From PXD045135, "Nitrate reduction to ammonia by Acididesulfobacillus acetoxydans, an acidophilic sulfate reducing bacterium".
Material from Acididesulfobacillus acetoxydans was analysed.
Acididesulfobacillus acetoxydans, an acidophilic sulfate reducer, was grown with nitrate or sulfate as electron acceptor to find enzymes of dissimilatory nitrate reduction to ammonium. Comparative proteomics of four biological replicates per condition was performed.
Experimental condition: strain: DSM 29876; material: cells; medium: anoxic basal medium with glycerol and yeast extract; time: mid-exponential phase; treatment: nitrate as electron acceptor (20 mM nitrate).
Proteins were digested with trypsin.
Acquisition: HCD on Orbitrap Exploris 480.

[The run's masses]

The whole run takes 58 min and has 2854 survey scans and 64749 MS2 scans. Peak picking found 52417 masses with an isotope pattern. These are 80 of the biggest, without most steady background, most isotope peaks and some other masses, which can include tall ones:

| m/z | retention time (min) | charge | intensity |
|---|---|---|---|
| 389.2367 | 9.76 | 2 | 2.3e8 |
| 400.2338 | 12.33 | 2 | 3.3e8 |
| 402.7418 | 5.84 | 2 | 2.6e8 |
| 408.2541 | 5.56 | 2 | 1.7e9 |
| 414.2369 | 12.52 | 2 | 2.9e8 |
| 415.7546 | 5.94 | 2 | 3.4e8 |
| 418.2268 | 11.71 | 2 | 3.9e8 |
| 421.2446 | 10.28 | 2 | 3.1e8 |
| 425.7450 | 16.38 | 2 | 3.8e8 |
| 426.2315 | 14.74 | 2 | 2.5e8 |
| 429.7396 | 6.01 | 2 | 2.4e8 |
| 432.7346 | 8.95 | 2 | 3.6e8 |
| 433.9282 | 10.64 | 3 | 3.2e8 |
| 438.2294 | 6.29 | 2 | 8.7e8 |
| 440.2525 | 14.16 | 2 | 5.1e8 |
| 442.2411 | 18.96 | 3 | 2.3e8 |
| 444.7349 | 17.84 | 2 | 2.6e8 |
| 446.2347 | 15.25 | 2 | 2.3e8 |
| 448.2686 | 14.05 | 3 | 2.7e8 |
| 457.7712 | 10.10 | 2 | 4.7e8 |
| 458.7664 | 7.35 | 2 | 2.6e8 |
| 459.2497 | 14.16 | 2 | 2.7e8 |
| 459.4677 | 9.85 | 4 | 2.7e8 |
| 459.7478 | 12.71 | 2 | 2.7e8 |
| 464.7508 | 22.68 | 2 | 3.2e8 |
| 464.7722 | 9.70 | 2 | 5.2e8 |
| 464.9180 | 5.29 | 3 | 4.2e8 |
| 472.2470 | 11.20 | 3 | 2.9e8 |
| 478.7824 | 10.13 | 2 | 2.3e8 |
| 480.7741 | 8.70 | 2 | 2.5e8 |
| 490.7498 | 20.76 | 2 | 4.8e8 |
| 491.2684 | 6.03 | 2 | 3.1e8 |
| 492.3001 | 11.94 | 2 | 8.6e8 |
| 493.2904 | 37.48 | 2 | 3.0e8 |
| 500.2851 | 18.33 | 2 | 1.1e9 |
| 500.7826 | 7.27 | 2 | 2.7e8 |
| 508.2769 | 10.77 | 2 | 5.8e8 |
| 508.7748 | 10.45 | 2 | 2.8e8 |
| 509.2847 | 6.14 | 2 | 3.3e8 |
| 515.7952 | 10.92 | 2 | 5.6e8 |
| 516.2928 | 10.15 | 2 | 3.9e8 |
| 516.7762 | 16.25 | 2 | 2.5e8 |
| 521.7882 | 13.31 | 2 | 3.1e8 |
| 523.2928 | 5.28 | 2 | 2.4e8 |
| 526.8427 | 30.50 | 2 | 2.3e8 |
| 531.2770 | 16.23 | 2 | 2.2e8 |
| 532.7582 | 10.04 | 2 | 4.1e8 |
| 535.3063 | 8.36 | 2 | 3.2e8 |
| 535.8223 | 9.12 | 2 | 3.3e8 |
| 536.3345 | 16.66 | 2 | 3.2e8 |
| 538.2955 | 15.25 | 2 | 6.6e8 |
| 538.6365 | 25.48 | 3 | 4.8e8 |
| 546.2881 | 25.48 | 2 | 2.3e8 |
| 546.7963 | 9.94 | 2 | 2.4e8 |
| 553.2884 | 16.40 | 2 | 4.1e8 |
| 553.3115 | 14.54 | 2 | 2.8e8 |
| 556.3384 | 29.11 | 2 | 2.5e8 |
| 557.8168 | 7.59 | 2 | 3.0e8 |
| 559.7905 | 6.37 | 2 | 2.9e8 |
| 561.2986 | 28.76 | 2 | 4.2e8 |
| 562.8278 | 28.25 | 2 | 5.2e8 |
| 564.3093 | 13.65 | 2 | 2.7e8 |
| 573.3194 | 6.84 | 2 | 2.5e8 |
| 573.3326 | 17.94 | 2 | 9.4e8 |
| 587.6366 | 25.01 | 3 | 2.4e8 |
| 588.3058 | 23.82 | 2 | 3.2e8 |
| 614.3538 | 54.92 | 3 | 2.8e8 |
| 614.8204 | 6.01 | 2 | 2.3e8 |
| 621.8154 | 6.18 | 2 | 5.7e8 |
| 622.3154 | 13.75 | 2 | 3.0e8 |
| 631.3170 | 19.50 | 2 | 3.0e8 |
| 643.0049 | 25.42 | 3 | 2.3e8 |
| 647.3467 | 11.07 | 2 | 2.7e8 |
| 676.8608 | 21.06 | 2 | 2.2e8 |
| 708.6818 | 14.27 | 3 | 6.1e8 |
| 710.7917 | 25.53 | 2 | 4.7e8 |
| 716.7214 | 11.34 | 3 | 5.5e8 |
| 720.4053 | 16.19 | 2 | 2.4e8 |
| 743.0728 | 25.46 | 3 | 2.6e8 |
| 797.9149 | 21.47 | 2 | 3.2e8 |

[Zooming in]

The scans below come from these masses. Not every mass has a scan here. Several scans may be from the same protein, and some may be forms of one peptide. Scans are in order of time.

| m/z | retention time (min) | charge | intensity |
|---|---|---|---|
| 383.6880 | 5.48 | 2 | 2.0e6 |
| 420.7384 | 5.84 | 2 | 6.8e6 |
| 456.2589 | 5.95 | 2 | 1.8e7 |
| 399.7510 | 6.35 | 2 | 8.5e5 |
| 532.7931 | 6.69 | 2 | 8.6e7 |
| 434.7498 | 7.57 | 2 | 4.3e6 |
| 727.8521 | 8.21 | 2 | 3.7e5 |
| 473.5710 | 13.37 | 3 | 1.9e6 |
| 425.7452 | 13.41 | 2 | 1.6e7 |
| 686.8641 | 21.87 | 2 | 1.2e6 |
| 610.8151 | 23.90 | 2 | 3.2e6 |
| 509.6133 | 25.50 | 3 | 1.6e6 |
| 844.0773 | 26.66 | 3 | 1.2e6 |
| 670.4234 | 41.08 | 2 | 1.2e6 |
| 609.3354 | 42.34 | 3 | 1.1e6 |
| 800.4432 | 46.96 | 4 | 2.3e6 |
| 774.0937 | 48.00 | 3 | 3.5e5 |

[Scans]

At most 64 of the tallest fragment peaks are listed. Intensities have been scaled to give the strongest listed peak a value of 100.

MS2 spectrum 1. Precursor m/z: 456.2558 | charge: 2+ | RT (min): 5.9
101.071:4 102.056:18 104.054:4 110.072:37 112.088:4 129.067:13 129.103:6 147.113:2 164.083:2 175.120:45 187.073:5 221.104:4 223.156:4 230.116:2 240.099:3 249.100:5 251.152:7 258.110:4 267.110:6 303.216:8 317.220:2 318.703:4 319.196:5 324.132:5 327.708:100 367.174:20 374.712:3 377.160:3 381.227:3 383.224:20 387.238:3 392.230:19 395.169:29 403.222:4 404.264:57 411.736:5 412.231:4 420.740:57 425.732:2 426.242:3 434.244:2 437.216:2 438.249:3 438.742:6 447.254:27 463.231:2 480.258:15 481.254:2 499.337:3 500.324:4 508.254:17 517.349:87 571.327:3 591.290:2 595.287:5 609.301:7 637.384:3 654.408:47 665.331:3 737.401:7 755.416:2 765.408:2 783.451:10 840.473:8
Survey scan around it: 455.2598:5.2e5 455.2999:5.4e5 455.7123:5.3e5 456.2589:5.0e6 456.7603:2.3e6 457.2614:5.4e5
Ions assigned:
175.120  y1 +R
303.216  y2 +K
404.264  y3 +T
517.349  y4 +L
654.408  y5 +H
327.708  y5++
783.451  y6 +E
392.230  y6++
840.473  y7 +G
420.740  y7++
129.067  b2 +AG
258.110  b3 +E
395.169  b4 +H
508.254  b5 +L
609.301  b6 +T
737.401  b7 +K
387.238  y3-NH3
499.337  y4-H2O
500.324  y4-NH3
637.384  y5-NH3
318.703  y5-H2O++
319.196  y5-NH3++
383.224  y6-H2O++
411.736  y7-H2O++
412.231  y7-NH3++
240.099  b3-H2O
377.160  b4-H2O
591.290  b6-H2O
101.071  a2
230.116  a3
367.174  a4
480.258  a5
447.254  prec-H2O++
187.073  int(GE)
223.156  int(HL-CO)
249.100  int(EH-H2O)
251.152  int(HL)
267.110  int(EH)
324.132  int(GEH)
437.216  int(GEHL)
102.056  E immonium
110.072  H immonium
112.088  R-NH3 immonium
Assignment: AGEHLTKR, 90%

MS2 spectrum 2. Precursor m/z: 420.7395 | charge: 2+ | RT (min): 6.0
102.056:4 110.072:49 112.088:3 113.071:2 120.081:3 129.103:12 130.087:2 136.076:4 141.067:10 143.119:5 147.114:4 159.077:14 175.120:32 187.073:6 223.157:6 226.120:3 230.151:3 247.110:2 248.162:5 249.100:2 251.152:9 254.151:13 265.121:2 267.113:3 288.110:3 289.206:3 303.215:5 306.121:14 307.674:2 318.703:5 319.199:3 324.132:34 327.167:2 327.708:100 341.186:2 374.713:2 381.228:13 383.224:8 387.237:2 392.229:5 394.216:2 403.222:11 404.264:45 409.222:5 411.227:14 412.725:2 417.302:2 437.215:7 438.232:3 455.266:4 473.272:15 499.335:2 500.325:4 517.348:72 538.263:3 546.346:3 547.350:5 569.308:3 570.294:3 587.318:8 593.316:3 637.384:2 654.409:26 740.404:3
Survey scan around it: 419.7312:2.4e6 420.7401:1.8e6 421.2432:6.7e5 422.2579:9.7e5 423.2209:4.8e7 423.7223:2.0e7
Compared with scan 1, the neutral mass is about 71.03 Da lighter. The peaks in common include that scan's y1, y2, y3, y4, y5, y5++ and y6++. Moved by the same mass: scan 1's b3 to 187.073 (b2 here), b4 to 324.132 (b3 here), b5 to 437.215 (b4 here), b6 to 538.263 (b5 here).
Ions assigned:
175.120  y1 +R
303.215  y2 +K
404.264  y3 +T
517.348  y4 +L
654.409  y5 +H
327.708  y5++
392.229  y6++ +E
187.073  b2 +GE
324.132  b3 +H
437.215  b4 +L
538.263  b5 +T
387.237  y3-NH3
499.335  y4-H2O
500.325  y4-NH3
637.384  y5-NH3
318.703  y5-H2O++
383.224  y6-H2O++
306.121  b3-H2O
159.077  a2
409.222  a4
223.157  int(HL-CO)
230.151  int(TK)
251.152  int(HL)
102.056  E immonium
110.072  H immonium
112.088  R-NH3 immonium
Assignment: GEHLTKR, 99%

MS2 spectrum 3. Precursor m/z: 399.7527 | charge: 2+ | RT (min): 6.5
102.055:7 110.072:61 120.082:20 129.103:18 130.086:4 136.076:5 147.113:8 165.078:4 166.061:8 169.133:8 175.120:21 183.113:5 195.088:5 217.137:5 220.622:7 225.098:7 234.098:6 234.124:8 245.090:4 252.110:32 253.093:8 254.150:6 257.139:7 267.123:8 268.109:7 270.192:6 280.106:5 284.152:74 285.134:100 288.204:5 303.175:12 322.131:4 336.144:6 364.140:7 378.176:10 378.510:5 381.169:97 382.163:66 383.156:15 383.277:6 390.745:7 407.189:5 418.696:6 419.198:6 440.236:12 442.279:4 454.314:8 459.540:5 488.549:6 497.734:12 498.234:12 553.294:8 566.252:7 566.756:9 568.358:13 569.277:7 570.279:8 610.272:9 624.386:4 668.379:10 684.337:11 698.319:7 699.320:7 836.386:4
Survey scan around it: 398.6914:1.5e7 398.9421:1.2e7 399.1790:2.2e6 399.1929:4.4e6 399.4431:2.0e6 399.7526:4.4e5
Ions assigned: -
Assignment: unassigned

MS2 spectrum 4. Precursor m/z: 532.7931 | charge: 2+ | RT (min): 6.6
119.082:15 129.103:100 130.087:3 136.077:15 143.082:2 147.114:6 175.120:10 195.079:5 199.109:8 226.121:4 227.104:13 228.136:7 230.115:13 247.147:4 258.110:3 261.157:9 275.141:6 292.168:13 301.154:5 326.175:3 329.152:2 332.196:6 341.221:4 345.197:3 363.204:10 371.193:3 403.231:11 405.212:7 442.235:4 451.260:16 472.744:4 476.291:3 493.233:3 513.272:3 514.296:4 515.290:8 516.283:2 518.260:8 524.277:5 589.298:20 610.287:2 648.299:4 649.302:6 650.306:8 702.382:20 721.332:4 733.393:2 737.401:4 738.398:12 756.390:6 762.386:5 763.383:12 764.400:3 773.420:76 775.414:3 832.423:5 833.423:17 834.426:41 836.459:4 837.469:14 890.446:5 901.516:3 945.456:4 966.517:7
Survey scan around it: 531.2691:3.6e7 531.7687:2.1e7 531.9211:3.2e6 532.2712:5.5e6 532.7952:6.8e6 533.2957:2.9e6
Ions assigned:
147.114  y1 +K
261.157  y2 +N
332.196  y3 +A
403.231  y4 +A
518.260  y5 +D
589.298  y6 +A
702.382  y7 +L
773.420  y8 +A
901.516  y9 +K
451.260  y9++
292.168  b2 +YK
363.204  b3 +A
476.291  b4 +L
733.393  b7 +ADA
129.103  y1-H2O
130.087  y1-NH3
756.390  y8-NH3
275.141  b2-NH3
345.197  b3-H2O
524.277  prec-NH3++
258.110  int(ADA)
371.193  int(ALAD)
136.077  Y immonium
Assignment: YKALADAANK, 99%

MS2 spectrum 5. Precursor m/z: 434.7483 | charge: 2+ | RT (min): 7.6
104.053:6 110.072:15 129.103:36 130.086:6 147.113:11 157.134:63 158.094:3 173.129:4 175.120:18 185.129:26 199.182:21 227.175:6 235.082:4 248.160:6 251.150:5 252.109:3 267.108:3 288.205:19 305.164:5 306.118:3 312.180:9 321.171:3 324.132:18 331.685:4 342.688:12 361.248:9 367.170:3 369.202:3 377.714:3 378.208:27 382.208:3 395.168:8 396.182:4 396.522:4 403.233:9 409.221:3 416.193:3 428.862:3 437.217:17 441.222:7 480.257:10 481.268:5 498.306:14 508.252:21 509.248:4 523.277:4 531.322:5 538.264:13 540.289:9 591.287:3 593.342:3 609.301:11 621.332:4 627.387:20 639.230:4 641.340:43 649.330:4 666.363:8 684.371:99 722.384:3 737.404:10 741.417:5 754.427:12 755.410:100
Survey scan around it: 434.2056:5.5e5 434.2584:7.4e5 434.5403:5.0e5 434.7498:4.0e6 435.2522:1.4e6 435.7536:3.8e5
Ions assigned:
147.113  y1 +K
248.160  y2 +T
361.248  y3 +L
498.306  y4 +H
684.371  y6 +GE
342.688  y6++
755.410  y7 +A
378.208  y7++
185.129  b2 +LA
508.252  b5 +GEH
621.332  b6 +L
722.384  b7 +T
129.103  y1-H2O
130.086  y1-NH3
666.363  y6-H2O
737.404  y7-H2O
369.202  y7-H2O++
157.134  a2
480.257  a5
593.342  a6
251.150  int(HL)
267.108  int(EH)
306.118  int(GEH-H2O)
324.132  int(GEH)
395.168  int(AGEH)
437.217  int(GEHL)
110.072  H immonium
Assignment: LAGEHLTK, 99%

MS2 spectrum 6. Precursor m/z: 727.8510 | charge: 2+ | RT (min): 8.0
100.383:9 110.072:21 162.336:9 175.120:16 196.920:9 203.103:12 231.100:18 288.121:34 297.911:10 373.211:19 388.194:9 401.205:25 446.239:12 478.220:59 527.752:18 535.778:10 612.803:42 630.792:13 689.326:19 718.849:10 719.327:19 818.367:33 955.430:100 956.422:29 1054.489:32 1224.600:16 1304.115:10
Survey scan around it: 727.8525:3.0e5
Ions assigned:
175.120  y1 +R
446.239  y4 +AAE
689.326  y6 +NE
818.367  y7 +E
955.430  y8 +H
478.220  y8++
1054.489  y9 +V
527.752  y9++
1224.600  y11 +GL
612.803  y11++
231.100  b2 +TE
288.121  b3 +G
401.205  b4 +L
203.103  a2
373.211  a4
718.849  prec-H2O++
719.327  prec-NH3++
110.072  H immonium
Assignment: TEGLVHENEAAER, 99%

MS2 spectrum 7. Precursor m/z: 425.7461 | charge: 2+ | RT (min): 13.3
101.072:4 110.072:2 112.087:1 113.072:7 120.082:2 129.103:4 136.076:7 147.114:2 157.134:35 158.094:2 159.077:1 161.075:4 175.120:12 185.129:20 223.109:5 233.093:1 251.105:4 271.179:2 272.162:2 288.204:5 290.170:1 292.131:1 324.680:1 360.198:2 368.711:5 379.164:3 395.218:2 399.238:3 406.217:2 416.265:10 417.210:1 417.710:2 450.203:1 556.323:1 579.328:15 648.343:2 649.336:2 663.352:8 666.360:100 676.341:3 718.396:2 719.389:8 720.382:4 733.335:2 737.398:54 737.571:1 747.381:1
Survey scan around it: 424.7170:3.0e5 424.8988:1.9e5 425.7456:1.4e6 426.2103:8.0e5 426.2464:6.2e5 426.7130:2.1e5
Ions assigned:
175.120  y1 +R
288.204  y2 +L
416.265  y3 +Q
579.328  y4 +Y
290.170  y4++
666.360  y5 +S
737.398  y6 +A
185.129  b2 +LA
272.162  b3 +S
158.094  y1-NH3
271.179  y2-NH3
399.238  y3-NH3
648.343  y5-H2O
649.336  y5-NH3
324.680  y5-H2O++
719.389  y6-H2O
360.198  y6-H2O++
157.134  a2
159.077  int(AS)
223.109  int(SY-CO)
233.093  int(SY-H2O)
251.105  int(SY)
292.131  int(YQ)
379.164  int(SYQ)
450.203  int(ASYQ)
101.072  Q immonium
112.087  R-NH3 immonium
136.076  Y immonium
Assignment: LASYQLR, 99%

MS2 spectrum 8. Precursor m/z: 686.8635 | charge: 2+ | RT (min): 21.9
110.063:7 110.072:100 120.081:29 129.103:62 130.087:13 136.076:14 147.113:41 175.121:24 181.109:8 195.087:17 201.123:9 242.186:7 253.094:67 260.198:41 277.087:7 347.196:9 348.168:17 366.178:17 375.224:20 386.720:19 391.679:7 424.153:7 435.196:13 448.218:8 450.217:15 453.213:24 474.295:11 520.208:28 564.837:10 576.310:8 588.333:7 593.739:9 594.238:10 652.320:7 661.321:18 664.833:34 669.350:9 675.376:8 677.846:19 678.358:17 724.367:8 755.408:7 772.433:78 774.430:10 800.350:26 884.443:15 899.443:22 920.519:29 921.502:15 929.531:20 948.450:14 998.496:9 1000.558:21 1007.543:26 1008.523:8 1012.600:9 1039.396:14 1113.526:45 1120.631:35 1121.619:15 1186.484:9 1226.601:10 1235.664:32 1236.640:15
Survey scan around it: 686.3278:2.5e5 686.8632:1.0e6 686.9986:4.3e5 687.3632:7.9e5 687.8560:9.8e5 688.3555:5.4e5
Ions assigned:
147.113  y1 +K
260.198  y2 +I
375.224  y3 +D
474.295  y4 +V
920.519  y8
1007.543  y9 +S
1120.631  y10 +L
1235.664  y11 +D
253.094  b2 +HD
366.178  b3 +L
453.213  b4 +S
800.350  b7 +PSY
450.217  b8++ +V
998.496  b9 +V
1113.526  b10 +D
1226.601  b11 +I
129.103  y1-H2O
130.087  y1-NH3
242.186  y2-H2O
348.168  b3-H2O
435.196  b4-H2O
391.679  b7-H2O++
678.358  prec-NH3++
201.123  int(LS)
661.321  int(PSYVVD)
110.072  H immonium
136.076  Y immonium
Assignment: HDLSPSYVVDIK, 99%

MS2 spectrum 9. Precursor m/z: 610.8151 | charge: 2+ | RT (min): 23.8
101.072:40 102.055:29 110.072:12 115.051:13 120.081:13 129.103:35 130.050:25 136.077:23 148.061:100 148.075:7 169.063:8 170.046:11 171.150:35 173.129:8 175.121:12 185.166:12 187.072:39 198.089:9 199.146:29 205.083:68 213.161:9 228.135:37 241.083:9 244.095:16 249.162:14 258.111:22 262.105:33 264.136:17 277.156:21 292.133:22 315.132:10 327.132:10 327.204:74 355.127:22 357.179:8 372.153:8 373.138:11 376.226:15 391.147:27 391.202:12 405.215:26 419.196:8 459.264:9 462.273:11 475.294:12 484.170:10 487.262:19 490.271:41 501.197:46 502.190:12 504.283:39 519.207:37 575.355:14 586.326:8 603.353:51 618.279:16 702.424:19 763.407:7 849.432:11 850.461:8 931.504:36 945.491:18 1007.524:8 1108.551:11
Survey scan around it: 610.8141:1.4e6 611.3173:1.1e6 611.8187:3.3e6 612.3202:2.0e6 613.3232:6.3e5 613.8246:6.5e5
Ions assigned:
148.061  y1 +E
205.083  y2 +G
262.105  y3 +G
391.147  y4 +E
519.207  y5 +Q
618.279  y6 +V
199.146  b2 +VV
327.204  b3 +Q
490.271  b4 +Y
603.353  b5 +L
702.424  b6 +V
130.050  y1-H2O
187.072  y2-H2O
244.095  y3-H2O
373.138  y4-H2O
501.197  y5-H2O
586.326  b5-NH3
171.150  a2
462.273  a4
575.355  a5
115.051  int(GG)
185.166  int(LV-CO)
213.161  int(LV)
228.135  int(VQ)
249.162  int(YL-CO)
258.111  int(QE)
264.136  int(QY-CO)
277.156  int(YL)
292.133  int(QY)
315.132  int(QEG)
357.179  int(VQE)
372.153  int(QEGG)
376.226  int(YLV)
391.202  int(VQY)
405.215  int(QYL)
504.283  int(VQYL)
101.072  Q immonium
102.055  E immonium
136.077  Y immonium
Assignment: VVQYLVQEGGE, 99%

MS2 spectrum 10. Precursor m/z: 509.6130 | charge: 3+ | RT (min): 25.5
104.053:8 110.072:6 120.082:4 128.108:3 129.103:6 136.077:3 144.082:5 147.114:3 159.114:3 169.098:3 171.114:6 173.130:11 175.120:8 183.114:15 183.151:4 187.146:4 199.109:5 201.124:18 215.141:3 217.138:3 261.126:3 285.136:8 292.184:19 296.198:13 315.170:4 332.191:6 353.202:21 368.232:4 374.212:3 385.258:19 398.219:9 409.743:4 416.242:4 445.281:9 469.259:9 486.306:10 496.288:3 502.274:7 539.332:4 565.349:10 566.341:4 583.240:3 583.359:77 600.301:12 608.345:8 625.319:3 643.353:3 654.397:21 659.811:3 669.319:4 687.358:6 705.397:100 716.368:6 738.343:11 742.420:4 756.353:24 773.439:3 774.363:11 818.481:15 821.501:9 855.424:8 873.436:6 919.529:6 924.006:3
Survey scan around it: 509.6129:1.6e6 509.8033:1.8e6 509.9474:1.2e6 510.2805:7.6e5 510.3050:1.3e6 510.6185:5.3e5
Ions assigned:
175.120  y1 +R
385.258  y3 +PL
486.306  y4 +T
583.359  y5 +P
292.184  y5++
654.397  y6 +A
285.136  b2 +FH
398.219  b3 +L
469.259  b4 +A
600.301  b5 +M
774.363  b7 +SS
873.436  b8 +V
368.232  y3-NH3
565.349  y5-H2O
669.319  b6-H2O
756.353  b7-H2O
855.424  b8-H2O
169.098  int(AP)
171.114  int(VA)
199.109  int(PT)
104.053  M immonium
110.072  H immonium
120.082  F immonium
Assignment: FHLAMSSVAPTPLR, 99%
Another precursor seems to contribute: VTIPYLQGK [z=2] - y1 147.114, b2 201.124, y4 445.281, y5 608.345, y6 705.397, y7 818.481, y8 919.529

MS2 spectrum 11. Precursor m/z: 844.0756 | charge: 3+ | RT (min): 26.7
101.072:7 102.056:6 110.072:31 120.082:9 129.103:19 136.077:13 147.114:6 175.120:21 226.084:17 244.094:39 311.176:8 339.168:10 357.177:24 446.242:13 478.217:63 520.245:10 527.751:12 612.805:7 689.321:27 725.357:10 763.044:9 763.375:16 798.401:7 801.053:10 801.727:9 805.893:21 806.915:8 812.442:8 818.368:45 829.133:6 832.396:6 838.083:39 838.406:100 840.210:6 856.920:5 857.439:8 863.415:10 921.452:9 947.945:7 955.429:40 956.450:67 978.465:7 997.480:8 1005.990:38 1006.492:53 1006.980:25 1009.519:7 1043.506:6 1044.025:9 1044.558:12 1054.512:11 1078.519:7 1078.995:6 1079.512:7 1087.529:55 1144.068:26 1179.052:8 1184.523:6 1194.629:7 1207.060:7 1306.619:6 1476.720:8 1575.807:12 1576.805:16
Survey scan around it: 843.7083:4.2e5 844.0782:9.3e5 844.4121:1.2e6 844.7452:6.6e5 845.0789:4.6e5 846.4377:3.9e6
Compared with scan 6, the neutral mass is about 1075.52 Da heavier. The peaks in common include scan 6's y4, y6, y7, y8, y8++, y9, y9++ and y11++. Moved by the same mass: scan 6's b2 to 1306.619 (b10 here), b4 to 1476.720 (b12 here).
Ions assigned:
175.120  y1 +R
446.242  y4 +AAE
689.321  y6 +NE
818.368  y7 +E
955.429  y8 +H
478.217  y8++
1054.512  y9 +V
527.751  y9++
612.805  y11++ +GL
805.893  y14++ +RTE
863.415  y15++ +D
956.450  y16++ +W
1005.990  y17++ +V
1087.529  y18++ +Y
1144.068  y19++ +L
763.044  y19+++
244.094  b2 +EN
357.177  b3 +L
520.245  b4 +Y
1306.619  b10
1476.720  b12 +GL
1575.807  b13 +V
856.920  b14++ +H
921.452  b15++ +E
978.465  b16++ +N
1078.519  b18++ +EA
947.945  y16-NH3++
997.480  y17-NH3++
1078.995  y18-NH3++
226.084  b2-H2O
339.168  b3-H2O
102.056  a1
838.083  prec-H2O+++
838.406  prec-NH3+++
110.072  H immonium
136.077  Y immonium
763.375  y19+++ 13C
1006.492  y17++ 13C
1576.805  b13 13C
Assignment: ENLYVWDRTEGLVHENEAAER, 99%

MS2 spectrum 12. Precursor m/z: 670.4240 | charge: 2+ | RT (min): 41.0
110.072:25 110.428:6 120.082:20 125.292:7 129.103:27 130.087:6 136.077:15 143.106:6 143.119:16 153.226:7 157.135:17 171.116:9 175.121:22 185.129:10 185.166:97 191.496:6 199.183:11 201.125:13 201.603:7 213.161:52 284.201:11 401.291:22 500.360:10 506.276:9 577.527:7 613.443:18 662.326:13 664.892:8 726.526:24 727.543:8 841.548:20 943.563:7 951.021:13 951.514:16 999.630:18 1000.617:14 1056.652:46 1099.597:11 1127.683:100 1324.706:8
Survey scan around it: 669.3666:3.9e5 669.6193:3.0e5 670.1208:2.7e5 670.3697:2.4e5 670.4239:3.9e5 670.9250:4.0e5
Ions assigned:
175.121  y1 +R
401.291  y3 +LL
500.360  y4 +V
613.443  y5 +L
726.526  y6 +L
841.548  y7 +D
999.630  y9 +GT
1056.652  y10 +G
1127.683  y11 +A
213.161  b2 +VL
284.201  b3 +A
185.166  a2
157.135  int(LA-CO)
185.129  int(LA)
Assignment: VLAGGTDLLVLLR, 99%

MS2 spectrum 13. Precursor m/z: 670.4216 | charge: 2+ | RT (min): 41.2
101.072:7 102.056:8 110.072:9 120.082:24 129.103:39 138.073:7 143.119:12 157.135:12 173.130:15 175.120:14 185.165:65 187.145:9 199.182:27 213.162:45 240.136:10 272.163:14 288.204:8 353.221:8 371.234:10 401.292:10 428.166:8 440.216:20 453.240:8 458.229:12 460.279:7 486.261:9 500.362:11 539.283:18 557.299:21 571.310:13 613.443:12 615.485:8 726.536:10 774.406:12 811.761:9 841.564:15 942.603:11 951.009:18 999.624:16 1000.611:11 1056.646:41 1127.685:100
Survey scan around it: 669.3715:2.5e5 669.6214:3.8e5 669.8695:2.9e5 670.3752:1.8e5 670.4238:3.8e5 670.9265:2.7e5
The same precursor as scan 12 and at about the same time. Recurring here: that scan's y3, y4, y5, y6, y7, y9, y10 and y11.
Ions assigned:
175.120  y1 +R
288.204  y2 +L
401.292  y3 +L
500.362  y4 +V
613.443  y5 +L
726.536  y6 +L
841.564  y7 +D
942.603  y8 +T
999.624  y9 +G
1056.646  y10 +G
1127.685  y11 +A
213.162  b2 +VL
185.165  a2
Assignment: VLAGGTDLLVLLR, 99%

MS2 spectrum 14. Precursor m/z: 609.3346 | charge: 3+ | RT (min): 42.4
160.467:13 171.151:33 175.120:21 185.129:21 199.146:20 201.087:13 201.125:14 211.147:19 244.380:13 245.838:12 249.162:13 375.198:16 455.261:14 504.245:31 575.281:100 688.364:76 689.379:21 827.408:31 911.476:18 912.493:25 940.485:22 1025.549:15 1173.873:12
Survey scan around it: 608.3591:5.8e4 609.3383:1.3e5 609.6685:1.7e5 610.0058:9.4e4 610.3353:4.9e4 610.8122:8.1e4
Ions assigned:
175.120  y1 +R
375.198  y3 +AE
504.245  y4 +E
575.281  y5 +A
688.364  y6 +L
199.146  b2 +VV
911.476  b8
1025.549  b9 +N
171.151  a2
185.129  int(LA)
201.087  int(AE)
211.147  int(PL)
Assignment: VVPLMIEENILAEAER, 99%

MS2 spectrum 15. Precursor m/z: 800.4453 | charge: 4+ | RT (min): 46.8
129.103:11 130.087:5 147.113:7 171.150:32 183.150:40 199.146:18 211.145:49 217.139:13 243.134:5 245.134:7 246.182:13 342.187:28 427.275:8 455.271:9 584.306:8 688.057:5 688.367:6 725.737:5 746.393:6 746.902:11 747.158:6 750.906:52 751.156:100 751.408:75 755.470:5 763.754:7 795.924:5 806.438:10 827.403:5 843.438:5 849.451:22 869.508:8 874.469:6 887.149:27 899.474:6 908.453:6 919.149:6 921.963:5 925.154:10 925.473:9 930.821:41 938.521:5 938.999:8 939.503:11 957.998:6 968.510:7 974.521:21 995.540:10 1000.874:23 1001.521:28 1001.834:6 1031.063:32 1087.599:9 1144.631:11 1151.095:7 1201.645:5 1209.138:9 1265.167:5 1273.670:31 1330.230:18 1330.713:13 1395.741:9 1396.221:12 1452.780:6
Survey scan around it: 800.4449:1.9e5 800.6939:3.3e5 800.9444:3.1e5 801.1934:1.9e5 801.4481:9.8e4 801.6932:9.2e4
Ions assigned:
147.113  y1 +K
246.182  y2 +V
755.470  y7
869.508  y8 +N
874.469  y16++
938.999  y17++ +E
974.521  y18++ +A
1031.063  y19++ +L
1087.599  y20++ +I
1144.631  y21++ +N
1209.138  y22++ +E
806.438  y22+++
1273.670  y23++ +E
849.451  y23+++
1330.230  y24++ +I
887.149  y24+++
1395.741  y25++ +M
930.821  y25+++
968.510  y26+++ +L
1000.874  y27+++ +P
750.906  y27++++
199.146  b2 +VV
129.103  y1-H2O
130.087  y1-NH3
1265.167  y23-NH3++
171.150  a2
795.924  prec-H2O++++
342.187  int(PLM)
455.271  int(PLMI)
751.156  y27++++ 13C
751.408  y27++++ 13C2
939.503  y17++ 13C
Assignment: VVPLMIEENILAEAERVAQSHNGPILEVK, 99%

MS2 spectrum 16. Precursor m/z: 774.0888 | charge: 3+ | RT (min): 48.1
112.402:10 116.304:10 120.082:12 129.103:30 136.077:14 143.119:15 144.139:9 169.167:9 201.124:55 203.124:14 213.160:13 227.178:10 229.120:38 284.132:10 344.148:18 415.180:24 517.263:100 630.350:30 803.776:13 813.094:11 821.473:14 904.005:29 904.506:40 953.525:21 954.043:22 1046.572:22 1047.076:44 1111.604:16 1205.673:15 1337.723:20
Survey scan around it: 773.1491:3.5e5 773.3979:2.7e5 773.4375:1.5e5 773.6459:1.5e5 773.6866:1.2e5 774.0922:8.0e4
Ions assigned:
517.263  y5
630.350  y6 +L
1337.723  y12
904.005  y17++
953.525  y18++ +V
1046.572  y20++ +DA
229.120  b2 +VE
344.148  b3 +D
415.180  b4 +A
129.103  y1-H2O
201.124  a2
213.160  int(VL)
227.178  int(LL)
904.506  y17++ 13C
1047.076  y20++ 13C
Assignment: VEDAVGSVLLHDLTQILPGESK, 90%

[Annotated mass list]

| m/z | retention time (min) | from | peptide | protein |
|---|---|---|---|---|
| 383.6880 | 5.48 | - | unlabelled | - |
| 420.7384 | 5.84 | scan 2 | GEHLTKR | Molybdopterin molybdenumtransferase (A0A8S0Y3B0) |
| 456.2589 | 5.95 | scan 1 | AGEHLTKR | Molybdopterin molybdenumtransferase (A0A8S0Y3B0) |
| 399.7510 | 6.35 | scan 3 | unlabelled | - |
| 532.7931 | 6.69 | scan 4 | YKALADAANK | CO dehydrogenase flavoprotein C-terminal domain (A0A8S0WFD6) |
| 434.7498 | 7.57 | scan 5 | LAGEHLTK | Molybdopterin molybdenumtransferase (A0A8S0Y3B0) |
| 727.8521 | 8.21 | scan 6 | TEGLVHENEAAER | Molybdopterin molybdenumtransferase (A0A8S0Y3B0) |
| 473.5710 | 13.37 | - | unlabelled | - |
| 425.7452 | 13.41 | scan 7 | LASYQLR | CO dehydrogenase flavoprotein C-terminal domain (A0A8S0WFD6) |
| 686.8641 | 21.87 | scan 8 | HDLSPSYVVDIK | CO dehydrogenase flavoprotein C-terminal domain (A0A8S0WFD6) |
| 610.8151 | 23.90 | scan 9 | VVQYLVQEGGE | CO dehydrogenase flavoprotein C-terminal domain (A0A8S0WFD6) |
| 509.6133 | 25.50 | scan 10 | FHLAMSSVAPTPLR | CO dehydrogenase flavoprotein C-terminal domain (A0A8S0WFD6) |
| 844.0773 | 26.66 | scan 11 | ENLYVWDRTEGLVHENEAAER | Molybdopterin molybdenumtransferase (A0A8S0Y3B0) |
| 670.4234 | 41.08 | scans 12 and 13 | VLAGGTDLLVLLR | CO dehydrogenase flavoprotein C-terminal domain (A0A8S0WFD6) |
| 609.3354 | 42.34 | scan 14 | VVPLMIEENILAEAER | Molybdopterin molybdenumtransferase (A0A8S0Y3B0) |
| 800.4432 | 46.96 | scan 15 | VVPLMIEENILAEAERVAQSHNGPILEVK | Molybdopterin molybdenumtransferase (A0A8S0Y3B0) |
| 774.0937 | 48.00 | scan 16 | VEDAVGSVLLHDLTQILPGESK | Molybdopterin molybdenumtransferase (A0A8S0Y3B0) |

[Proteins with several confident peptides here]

- Scans 1, 2, 5, 6, 11, 14, 15 and 16: 8 peptides of Molybdopterin molybdenumtransferase (DEACI_2566, A0A8S0Y3B0). These scans cover residues 6-27, 51-71, 139-167 and 306-314 of its 340 residues.
- Scans 4, 7, 8, 9, 10, 12 and 13: 6 peptides of CO dehydrogenase flavoprotein C-terminal domain (DEACI_1595, A0A8S0WFD6). These scans cover residues 29-41, 43-54, 91-107, 209-222 and 275-285 of its 285 residues.